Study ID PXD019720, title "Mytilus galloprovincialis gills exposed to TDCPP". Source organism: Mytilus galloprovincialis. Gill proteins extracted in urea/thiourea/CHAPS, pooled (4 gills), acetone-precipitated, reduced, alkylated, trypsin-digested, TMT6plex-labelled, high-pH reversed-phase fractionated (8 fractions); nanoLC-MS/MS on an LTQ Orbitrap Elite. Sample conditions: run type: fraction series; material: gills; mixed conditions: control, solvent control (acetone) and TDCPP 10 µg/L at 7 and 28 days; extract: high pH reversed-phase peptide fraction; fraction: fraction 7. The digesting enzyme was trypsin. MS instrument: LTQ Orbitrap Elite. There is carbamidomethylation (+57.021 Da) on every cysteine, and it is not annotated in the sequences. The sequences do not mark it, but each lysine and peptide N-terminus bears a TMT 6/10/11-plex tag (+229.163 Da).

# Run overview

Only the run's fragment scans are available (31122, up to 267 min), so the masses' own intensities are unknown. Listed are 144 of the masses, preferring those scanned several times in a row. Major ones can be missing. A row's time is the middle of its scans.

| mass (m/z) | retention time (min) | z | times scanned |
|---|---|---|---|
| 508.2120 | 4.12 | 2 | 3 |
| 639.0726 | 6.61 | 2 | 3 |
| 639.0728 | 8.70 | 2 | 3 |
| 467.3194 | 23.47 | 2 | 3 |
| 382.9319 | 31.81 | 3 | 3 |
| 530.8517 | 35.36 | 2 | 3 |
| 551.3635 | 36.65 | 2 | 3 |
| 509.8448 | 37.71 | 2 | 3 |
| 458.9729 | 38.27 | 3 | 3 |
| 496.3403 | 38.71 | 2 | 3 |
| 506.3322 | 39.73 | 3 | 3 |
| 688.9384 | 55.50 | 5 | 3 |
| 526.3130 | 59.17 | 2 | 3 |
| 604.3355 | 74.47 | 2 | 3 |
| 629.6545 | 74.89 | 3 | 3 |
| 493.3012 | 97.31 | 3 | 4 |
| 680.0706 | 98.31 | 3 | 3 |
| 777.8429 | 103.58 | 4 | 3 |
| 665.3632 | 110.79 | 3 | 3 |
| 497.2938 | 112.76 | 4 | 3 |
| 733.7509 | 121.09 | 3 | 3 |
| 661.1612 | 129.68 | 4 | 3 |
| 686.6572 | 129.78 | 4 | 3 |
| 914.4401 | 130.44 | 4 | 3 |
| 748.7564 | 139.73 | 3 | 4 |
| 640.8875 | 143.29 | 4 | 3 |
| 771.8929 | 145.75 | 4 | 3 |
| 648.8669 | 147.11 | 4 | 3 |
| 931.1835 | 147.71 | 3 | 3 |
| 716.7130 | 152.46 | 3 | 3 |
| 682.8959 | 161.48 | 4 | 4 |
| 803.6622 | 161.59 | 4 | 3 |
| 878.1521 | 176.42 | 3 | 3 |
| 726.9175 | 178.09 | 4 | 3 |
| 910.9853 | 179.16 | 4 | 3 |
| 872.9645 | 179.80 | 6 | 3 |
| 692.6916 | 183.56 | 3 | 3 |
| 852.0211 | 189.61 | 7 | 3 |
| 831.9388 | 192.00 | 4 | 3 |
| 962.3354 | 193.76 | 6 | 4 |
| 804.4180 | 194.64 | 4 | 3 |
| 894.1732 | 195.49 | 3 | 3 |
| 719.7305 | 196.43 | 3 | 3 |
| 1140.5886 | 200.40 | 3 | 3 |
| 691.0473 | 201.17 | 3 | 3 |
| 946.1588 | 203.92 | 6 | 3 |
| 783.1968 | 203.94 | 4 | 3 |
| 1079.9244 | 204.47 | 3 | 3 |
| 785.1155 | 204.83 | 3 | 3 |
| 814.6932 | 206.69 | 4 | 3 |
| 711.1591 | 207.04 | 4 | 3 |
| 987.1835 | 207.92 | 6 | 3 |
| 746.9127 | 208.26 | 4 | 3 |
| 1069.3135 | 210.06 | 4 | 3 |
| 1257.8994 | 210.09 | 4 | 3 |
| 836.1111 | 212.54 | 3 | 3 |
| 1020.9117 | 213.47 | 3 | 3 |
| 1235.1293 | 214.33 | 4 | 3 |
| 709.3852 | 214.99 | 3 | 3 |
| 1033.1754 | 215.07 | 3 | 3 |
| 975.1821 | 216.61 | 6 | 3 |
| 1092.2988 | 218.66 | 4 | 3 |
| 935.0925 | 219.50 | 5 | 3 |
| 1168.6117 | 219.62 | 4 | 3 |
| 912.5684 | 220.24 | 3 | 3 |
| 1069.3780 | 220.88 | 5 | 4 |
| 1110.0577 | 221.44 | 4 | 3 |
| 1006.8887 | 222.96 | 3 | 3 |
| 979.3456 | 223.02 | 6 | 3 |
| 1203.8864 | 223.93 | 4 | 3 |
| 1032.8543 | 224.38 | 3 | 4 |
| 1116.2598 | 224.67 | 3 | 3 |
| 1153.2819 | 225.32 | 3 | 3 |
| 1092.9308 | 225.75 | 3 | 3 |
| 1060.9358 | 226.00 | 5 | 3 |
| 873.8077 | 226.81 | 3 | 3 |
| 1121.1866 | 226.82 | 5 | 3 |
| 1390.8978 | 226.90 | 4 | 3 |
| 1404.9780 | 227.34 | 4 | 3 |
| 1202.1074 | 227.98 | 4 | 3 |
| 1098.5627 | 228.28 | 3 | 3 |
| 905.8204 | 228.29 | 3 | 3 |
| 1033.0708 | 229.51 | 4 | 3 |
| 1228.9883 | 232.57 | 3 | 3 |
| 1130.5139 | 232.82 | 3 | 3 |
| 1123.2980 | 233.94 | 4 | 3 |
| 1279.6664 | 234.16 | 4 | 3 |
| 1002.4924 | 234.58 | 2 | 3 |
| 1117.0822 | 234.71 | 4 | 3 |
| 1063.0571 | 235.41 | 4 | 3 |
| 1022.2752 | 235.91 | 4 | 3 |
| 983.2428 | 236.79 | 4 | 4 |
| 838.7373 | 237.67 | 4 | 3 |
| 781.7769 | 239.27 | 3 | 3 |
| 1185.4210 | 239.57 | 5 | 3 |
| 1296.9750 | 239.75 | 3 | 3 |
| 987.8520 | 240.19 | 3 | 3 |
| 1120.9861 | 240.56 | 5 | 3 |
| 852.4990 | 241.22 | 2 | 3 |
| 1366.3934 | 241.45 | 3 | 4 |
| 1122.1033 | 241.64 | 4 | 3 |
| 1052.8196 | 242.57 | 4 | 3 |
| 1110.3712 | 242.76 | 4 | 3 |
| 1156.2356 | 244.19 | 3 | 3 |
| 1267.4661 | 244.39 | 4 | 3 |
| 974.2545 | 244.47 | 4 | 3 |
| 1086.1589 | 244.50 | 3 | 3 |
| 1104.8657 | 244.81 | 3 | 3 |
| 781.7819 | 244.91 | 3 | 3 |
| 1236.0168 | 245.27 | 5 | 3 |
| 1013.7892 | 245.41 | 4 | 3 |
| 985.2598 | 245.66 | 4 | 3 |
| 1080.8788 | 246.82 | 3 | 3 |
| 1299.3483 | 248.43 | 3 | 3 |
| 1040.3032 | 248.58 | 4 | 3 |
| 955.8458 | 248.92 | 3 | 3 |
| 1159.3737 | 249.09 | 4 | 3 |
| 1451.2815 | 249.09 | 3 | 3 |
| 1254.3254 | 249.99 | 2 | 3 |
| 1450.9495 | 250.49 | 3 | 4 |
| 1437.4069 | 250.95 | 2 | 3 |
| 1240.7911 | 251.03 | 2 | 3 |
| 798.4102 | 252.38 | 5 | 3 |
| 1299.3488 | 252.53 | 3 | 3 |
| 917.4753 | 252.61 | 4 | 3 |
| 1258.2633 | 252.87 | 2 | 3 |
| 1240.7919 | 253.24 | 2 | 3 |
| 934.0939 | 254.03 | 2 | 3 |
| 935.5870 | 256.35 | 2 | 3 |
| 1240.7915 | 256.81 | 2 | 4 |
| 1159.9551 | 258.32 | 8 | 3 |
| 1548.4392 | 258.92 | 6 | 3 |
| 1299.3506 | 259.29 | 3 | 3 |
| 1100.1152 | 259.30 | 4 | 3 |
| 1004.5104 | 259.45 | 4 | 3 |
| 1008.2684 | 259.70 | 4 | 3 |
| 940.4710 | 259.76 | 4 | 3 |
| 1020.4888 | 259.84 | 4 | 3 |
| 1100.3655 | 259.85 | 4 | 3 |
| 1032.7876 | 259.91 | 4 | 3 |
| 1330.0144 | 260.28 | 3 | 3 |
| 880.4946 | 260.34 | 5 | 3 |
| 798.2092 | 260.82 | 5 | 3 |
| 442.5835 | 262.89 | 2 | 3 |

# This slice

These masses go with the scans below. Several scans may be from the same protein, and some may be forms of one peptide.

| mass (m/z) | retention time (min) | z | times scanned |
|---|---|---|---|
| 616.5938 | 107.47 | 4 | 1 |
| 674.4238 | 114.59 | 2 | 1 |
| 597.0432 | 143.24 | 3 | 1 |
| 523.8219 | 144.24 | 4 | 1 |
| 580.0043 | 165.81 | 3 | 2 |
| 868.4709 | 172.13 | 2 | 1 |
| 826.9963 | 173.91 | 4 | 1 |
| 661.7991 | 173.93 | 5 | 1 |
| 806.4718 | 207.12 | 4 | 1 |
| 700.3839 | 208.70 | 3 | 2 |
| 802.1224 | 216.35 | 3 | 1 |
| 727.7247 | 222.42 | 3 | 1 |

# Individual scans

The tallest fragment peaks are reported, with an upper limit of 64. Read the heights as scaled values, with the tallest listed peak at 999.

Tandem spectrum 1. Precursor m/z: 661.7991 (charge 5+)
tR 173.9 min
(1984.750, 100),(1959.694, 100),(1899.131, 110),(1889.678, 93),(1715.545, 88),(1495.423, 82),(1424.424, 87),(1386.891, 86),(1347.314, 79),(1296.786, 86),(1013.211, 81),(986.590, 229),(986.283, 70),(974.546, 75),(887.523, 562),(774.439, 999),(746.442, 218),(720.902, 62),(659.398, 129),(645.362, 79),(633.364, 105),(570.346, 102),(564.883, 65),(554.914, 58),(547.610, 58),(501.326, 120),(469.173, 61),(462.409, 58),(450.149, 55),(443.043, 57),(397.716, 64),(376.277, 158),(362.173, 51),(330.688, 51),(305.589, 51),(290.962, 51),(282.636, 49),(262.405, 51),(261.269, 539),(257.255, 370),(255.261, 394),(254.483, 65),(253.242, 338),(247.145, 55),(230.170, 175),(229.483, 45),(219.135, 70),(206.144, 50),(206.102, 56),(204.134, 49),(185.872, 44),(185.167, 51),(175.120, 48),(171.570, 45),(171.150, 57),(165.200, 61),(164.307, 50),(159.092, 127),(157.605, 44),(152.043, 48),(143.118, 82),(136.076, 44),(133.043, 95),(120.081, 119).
Peptide candidates:
* GLTCLLVVGIEDPVRPEVPNAIKK (prob. 90%)
Fragment annotation: 133.043 -> imm(C(cam)), 230.170 -> cleaved tag, 376.277 -> y1, 501.326 -> b3, 564.883 -> y6(2+), 746.442 -> a5, 774.439 -> b5, 887.523 -> b6, 986.590 -> b7

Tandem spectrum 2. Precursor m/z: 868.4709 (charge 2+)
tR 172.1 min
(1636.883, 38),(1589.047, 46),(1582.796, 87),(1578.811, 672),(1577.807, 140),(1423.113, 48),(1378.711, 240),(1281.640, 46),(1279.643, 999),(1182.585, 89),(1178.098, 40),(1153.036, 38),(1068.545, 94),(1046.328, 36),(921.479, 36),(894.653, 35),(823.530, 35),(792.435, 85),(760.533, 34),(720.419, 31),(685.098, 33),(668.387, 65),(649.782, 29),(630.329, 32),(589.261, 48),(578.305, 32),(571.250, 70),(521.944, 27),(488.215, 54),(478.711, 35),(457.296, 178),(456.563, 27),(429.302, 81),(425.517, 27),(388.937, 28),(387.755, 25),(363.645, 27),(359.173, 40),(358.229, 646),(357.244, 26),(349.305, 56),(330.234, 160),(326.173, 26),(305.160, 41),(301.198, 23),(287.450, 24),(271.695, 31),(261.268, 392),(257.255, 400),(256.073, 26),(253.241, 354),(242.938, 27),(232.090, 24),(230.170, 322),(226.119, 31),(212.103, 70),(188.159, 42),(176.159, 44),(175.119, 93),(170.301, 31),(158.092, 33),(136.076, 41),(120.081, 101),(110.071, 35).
Peptide candidates:
* QVPNFETLAANFR (prob. 99%)
Fragment annotation: 120.081 -> imm(F), 158.092 -> y1-17, 175.119 -> y1, 212.103 -> internal PN, 230.170 -> cleaved tag, 305.160 -> y2-17, 330.234 -> a1, 358.229 -> b1, 359.173 -> internal PNF, 429.302 -> a2, 457.296 -> b2, 488.215 -> internal PNFE, 578.305 -> y5, 589.261 -> internal PNFET, 668.387 -> b4, 792.435 -> y7, 921.479 -> y8, 1068.545 -> y9, 1182.585 -> y10, 1279.643 -> y11, 1378.711 -> y12

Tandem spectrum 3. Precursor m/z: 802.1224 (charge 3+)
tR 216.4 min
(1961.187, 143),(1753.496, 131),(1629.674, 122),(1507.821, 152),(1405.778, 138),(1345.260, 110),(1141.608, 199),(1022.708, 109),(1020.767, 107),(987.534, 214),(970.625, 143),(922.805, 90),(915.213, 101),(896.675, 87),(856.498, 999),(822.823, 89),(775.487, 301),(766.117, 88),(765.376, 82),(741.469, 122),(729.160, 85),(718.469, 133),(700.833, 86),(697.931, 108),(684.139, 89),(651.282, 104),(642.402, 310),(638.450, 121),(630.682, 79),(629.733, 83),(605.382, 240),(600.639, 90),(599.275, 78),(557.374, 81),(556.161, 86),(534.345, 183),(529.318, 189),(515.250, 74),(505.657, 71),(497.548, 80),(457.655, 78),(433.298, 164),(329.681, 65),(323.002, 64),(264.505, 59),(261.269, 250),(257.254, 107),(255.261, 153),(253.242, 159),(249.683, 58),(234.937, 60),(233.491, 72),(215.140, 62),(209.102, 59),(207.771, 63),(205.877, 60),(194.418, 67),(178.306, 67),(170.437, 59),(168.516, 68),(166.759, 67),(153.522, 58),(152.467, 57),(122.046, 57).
Peptide candidates:
* ADIIVDMATLTGAQGIATGK (prob. 99%)
Fragment annotation: 433.298 -> y2, 529.318 -> b3, 534.345 -> y3, 605.382 -> y4, 642.402 -> b4, 718.469 -> y5, 741.469 -> b5, 775.487 -> y6, 856.498 -> b6, 987.534 -> b7, 1141.608 -> b9-18

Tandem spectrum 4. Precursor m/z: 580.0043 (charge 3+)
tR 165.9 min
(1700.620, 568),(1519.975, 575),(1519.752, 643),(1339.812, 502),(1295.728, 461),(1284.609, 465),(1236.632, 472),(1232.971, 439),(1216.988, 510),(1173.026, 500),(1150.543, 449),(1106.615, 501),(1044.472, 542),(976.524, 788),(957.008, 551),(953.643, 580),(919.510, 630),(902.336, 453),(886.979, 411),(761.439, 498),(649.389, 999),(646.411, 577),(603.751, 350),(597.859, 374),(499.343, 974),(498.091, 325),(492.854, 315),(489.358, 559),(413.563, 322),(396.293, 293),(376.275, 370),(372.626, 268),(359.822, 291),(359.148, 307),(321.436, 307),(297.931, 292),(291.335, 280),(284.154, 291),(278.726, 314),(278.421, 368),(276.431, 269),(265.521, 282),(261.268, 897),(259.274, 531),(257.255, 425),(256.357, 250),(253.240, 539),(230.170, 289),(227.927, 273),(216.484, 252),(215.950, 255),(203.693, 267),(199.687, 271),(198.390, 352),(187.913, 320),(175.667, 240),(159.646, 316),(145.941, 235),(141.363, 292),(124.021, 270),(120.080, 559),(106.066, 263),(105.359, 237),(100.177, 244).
Peptide candidates:
* GIVFDTGGLCIK (prob. 99%)
Fragment annotation: 120.080 -> imm(F), 230.170 -> cleaved tag, 376.275 -> y1, 489.358 -> y2, 499.343 -> b3, 646.411 -> b4, 649.389 -> y3, 761.439 -> b5, 919.510 -> b7, 976.524 -> b8

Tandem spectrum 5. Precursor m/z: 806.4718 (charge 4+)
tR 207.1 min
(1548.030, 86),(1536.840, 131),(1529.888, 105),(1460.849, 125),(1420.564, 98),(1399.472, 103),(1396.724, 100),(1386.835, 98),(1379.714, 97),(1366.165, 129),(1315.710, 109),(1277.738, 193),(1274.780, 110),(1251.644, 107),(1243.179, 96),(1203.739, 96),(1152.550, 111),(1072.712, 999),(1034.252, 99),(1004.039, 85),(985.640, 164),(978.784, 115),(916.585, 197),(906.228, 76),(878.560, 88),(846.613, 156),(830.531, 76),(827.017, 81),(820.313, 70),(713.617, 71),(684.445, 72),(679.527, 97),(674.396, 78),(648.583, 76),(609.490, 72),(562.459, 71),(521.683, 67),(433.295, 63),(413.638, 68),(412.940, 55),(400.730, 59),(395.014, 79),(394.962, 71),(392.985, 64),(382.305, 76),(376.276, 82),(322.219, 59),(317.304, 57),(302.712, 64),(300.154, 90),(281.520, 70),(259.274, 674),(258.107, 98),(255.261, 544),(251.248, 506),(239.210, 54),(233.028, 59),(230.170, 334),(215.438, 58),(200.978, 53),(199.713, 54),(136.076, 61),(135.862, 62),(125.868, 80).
Peptide candidates:
* GKLIDYEMQLLDAAMPELKK (prob. 90%)
Fragment annotation: 136.076 -> imm(Y), 230.170 -> cleaved tag, 258.107 -> internal DAA, 300.154 -> internal LDA, 376.276 -> y1, 846.613 -> y3, 985.640 -> b5, 1072.712 -> y5, 1203.739 -> y6, 1274.780 -> y7, 1277.738 -> b7, 1460.849 -> y9, 1536.840 -> b9

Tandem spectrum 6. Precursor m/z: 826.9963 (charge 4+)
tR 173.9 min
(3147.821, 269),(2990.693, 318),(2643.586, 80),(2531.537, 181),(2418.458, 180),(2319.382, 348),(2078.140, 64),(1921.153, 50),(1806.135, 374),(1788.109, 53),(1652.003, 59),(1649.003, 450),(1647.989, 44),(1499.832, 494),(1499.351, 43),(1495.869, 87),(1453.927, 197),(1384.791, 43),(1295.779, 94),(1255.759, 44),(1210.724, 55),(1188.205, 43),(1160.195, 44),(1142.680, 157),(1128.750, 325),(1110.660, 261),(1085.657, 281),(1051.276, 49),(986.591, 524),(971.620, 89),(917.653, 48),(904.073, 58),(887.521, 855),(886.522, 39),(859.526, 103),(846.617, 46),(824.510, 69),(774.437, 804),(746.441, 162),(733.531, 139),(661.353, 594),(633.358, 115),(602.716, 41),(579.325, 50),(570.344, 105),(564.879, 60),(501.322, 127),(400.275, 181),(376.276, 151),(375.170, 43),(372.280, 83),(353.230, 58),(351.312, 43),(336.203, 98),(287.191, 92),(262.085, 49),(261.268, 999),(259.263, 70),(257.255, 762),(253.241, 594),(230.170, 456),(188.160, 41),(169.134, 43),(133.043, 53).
Same neutral mass as scan 1, at another charge and at about the same time. The peaks in common include that scan's b3, b5, b6, b7, y1 and y6(2+).
Peptide candidates:
* GLTCLLVVGIEDPVRPEVPNAIKK (prob. 99%)
Fragment annotation: 133.043 -> imm(C(cam)), 230.170 -> cleaved tag, 262.085 -> internal TC, 287.191 -> b1, 353.230 -> internal PVR, 372.280 -> a2, 375.170 -> internal LTC, 376.276 -> y1, 400.275 -> b2, 501.322 -> b3, 564.879 -> y6(2+), 579.325 -> internal PVRPE, 602.716 -> y12(3+), 633.358 -> a4, 661.353 -> b4, 733.531 -> y2, 746.441 -> a5, 774.437 -> b5, 846.617 -> y3, 859.526 -> a6, 887.521 -> b6, 917.653 -> y4, 986.591 -> b7, 1085.657 -> b8, 1110.660 -> y16(2+), 1128.750 -> y6, 1142.680 -> b9, 1160.195 -> y17(2+), 1255.759 -> b10, 1499.832 -> b12, 1806.135 -> y12, 1921.153 -> y13, 2078.140 -> b17, 2319.382 -> y17, 2418.458 -> y18, 2531.537 -> y19

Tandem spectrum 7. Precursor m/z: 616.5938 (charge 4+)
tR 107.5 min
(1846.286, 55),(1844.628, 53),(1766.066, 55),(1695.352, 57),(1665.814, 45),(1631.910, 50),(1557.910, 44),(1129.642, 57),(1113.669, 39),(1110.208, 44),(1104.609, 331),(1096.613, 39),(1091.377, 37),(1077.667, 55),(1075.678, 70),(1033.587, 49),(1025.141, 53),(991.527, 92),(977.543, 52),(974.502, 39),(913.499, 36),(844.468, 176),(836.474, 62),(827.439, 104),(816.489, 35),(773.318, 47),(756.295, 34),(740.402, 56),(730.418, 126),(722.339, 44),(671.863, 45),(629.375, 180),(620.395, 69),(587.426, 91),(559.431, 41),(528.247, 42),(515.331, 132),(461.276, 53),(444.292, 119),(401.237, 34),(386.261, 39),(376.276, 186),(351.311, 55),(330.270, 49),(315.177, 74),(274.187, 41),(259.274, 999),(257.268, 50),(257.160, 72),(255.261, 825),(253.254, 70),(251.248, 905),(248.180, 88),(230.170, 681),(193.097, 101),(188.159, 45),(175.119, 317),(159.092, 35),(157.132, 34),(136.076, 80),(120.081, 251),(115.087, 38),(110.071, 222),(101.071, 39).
Peptide candidates:
* KPGMTRDDLFNTNAGIVR (prob. 99%)
Fragment annotation: 120.081 -> imm(F), 175.119 -> y1, 230.170 -> cleaved tag, 257.160 -> y2-17, 274.187 -> y2, 444.292 -> y4, 515.331 -> y5, 559.431 -> a1, 587.426 -> b1, 629.375 -> y6, 671.863 -> b8-17(2+), 730.418 -> y7, 827.439 -> y8-17, 844.468 -> y8, 974.502 -> y9-17, 991.527 -> y9, 1104.609 -> y10

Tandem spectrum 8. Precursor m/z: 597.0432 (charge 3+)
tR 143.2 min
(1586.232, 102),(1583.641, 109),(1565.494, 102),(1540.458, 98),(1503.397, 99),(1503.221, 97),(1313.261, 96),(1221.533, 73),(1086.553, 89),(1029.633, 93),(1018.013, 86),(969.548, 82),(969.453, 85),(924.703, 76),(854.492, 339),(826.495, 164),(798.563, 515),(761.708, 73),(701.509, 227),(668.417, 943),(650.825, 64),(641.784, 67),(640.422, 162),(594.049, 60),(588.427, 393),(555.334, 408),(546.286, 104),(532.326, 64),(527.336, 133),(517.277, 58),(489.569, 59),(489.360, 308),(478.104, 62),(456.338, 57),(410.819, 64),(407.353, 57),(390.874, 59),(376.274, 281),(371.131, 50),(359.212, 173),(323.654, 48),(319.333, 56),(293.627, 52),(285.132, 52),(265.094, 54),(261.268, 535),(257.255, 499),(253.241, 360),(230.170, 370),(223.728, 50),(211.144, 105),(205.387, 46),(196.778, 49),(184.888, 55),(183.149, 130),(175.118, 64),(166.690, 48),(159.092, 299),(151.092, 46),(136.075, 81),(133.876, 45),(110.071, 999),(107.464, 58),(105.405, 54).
Peptide candidates:
* EPVIWHPIVLK (prob. 99%)
Fragment annotation: 110.071 -> imm(H), 159.092 -> imm(W), 183.149 -> internal PI-28, 211.144 -> internal PI, 230.170 -> cleaved tag, 359.212 -> b1, 376.274 -> y1, 489.360 -> y2, 527.336 -> a3, 555.334 -> b3, 588.427 -> y3, 640.422 -> a4, 668.417 -> b4, 701.509 -> y4, 798.563 -> y5, 826.495 -> a5, 854.492 -> b5

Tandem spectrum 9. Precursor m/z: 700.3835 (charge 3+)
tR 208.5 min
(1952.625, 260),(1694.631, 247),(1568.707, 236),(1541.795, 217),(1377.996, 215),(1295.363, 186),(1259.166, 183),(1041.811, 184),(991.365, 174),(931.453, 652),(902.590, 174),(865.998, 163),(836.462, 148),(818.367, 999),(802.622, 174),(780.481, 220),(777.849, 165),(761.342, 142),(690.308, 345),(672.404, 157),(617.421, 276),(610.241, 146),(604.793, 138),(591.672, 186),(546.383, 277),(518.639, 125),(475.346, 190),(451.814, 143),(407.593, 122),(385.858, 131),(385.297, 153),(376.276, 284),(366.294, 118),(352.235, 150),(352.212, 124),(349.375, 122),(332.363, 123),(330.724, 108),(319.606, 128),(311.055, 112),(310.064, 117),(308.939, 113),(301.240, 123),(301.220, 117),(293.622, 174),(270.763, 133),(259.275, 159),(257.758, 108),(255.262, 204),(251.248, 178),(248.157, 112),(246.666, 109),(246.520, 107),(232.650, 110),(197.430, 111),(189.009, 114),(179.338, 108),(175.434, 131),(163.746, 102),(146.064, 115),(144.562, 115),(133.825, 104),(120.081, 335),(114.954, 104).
Peptide candidates:
* DCGGAAGILGAFYAAVK (prob. 99%)
Fragment annotation: 120.081 -> imm(F), 376.276 -> y1, 475.346 -> y2, 546.383 -> y3, 617.421 -> y4, 690.308 -> b5, 761.342 -> b6, 780.481 -> y5, 818.367 -> b7, 931.453 -> b8

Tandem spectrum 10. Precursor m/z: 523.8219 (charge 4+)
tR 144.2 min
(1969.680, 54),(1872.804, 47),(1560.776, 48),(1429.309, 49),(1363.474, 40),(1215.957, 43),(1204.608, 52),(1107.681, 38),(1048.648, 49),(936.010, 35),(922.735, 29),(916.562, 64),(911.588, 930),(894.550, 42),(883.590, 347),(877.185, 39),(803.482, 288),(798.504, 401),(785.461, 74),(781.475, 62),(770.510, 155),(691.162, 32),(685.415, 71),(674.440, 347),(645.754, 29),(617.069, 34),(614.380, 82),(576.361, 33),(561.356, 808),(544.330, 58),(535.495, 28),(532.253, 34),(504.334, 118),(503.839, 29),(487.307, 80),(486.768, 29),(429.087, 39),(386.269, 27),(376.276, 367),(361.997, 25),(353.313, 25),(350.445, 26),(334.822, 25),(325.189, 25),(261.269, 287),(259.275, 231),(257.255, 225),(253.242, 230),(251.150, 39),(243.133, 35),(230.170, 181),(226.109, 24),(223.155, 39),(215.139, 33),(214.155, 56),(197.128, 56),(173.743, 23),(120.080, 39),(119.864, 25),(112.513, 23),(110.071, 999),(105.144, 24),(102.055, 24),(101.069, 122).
Peptide candidates:
* RIDALLHQIELGQK (prob. 99%)
Fragment annotation: 101.069 -> imm(Q), 102.055 -> imm(E), 110.071 -> imm(H), 215.139 -> internal IE-28, 223.155 -> internal LH-28, 230.170 -> cleaved tag, 243.133 -> internal IE, 251.150 -> internal LH, 376.276 -> y1, 386.269 -> b1, 487.307 -> y2-17, 504.334 -> y2, 544.330 -> y3-17, 561.356 -> y3, 614.380 -> b3, 674.440 -> y4, 685.415 -> b4, 770.510 -> a5, 781.475 -> b5-17, 798.504 -> b5, 803.482 -> y5, 883.590 -> a6, 911.588 -> b6, 916.562 -> y6, 1048.648 -> b7

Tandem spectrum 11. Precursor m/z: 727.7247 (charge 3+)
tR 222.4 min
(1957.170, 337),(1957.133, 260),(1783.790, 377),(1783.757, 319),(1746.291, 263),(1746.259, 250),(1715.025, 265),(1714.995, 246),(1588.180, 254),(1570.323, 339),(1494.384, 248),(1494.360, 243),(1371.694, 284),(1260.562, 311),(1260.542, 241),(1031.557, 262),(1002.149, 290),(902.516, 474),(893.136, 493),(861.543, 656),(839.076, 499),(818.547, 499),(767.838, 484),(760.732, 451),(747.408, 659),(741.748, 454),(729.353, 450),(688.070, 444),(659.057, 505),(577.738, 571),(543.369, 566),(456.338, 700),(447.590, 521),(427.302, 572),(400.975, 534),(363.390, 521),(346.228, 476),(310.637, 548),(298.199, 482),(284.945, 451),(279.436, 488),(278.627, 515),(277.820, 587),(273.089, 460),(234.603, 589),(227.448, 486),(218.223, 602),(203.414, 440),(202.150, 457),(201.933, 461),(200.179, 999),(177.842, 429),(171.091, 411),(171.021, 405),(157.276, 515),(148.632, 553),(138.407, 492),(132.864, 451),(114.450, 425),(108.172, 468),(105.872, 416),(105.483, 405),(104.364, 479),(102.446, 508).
Peptide candidates:
* ILSLMDEFQGAPFTVQR (prob. 60%)
* another sequence or form (prob. 40%)
Fragment annotation: 456.338 -> b2, 543.369 -> b3, 747.408 -> y6, 902.516 -> b6, 1031.557 -> b7

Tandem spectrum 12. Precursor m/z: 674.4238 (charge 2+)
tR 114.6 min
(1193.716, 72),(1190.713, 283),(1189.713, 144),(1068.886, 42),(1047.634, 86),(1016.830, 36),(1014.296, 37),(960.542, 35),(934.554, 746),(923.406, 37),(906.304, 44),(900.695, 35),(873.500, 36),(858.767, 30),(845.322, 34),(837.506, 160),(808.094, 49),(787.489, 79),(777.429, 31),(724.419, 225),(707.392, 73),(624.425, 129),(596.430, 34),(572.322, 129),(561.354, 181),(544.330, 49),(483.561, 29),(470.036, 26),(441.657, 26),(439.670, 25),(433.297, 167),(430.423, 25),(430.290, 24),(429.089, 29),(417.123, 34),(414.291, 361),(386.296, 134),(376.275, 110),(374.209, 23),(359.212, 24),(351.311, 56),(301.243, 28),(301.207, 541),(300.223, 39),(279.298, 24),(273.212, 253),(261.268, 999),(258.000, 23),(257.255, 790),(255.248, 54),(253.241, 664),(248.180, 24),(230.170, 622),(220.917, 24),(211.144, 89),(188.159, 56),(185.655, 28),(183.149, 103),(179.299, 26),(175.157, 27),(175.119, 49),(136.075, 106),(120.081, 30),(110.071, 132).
Peptide candidates:
* ALPLYQGK (prob. 99%)
Fragment annotation: 136.075 -> imm(Y), 230.170 -> cleaved tag, 273.212 -> a1, 301.207 -> b1, 374.209 -> internal PLY, 376.275 -> y1, 386.296 -> a2, 414.291 -> b2, 433.297 -> y2, 544.330 -> y3-17, 561.354 -> y3, 596.430 -> a4, 624.425 -> b4, 707.392 -> y4-17, 724.419 -> y4, 787.489 -> b5, 837.506 -> y5, 934.554 -> y6, 1047.634 -> y7

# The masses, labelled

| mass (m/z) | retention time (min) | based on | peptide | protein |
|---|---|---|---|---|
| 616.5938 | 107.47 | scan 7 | KPGMTRDDLFNTNAGIVR | Malate dehydrogenase (A0A8B6C2Y2) |
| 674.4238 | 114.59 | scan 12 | ALPLYQGK | Probable aminopeptidase NPEPL1 (A0A8B6E1B2) |
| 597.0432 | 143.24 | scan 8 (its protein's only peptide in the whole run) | EPVIWHPIVLK | Carboxylesterase type B domain-containing protein (A0A8B6DZ22) (rests on one peptide) |
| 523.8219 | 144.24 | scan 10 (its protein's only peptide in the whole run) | RIDALLHQIELGQK | Presequence protease, mitochondrial (A0A8B6HQP2) (rests on one peptide) |
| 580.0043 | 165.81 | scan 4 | GIVFDTGGLCIK | Probable aminopeptidase NPEPL1 (A0A8B6E1B2) |
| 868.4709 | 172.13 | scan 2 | QVPNFETLAANFR | Calcium-transporting ATPase (A0A8B6CYD5) |
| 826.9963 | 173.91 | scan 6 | GLTCLLVVGIEDPVRPEVPNAIKK | Calcium-transporting ATPase (A0A8B6CYD5) |
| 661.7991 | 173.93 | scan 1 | GLTCLLVVGIEDPVRPEVPNAIKK | Calcium-transporting ATPase (A0A8B6CYD5) |
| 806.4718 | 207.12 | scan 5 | GKLIDYEMQLLDAAMPELKK | Malate dehydrogenase (A0A8B6C2Y2) |
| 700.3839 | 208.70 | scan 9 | DCGGAAGILGAFYAAVK | Probable aminopeptidase NPEPL1 (A0A8B6E1B2) |
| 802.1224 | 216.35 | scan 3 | ADIIVDMATLTGAQGIATGK | Probable aminopeptidase NPEPL1 (A0A8B6E1B2) |
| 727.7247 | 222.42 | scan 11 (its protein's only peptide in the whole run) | ILSLMDEFQGAPFTVQR (uncertain) | Serine/threonine-protein phosphatase 4 regulatory subunit 2 (A0A8B6BUT9), if the peptide is right (rests on one peptide) |

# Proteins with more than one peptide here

- Scans 1, 2 and 6: 2 peptides of Calcium-transporting ATPase (MGAL_10B079547, A0A8B6CYD5). These scans cover residues 216-228 and 398-421 of its 910 residues.
- Scans 3, 4, 9 and 12: 4 peptides of Probable aminopeptidase NPEPL1 (MGAL_10B055166, A0A8B6E1B2). These scans cover residues 156-163, 285-296, 307-323 and 386-405 of its 547 residues.
- Scans 5 and 7: 2 peptides of Malate dehydrogenase (MGAL_10B042068, A0A8B6C2Y2). These scans cover residues 109-126 and 310-329 of its 341 residues.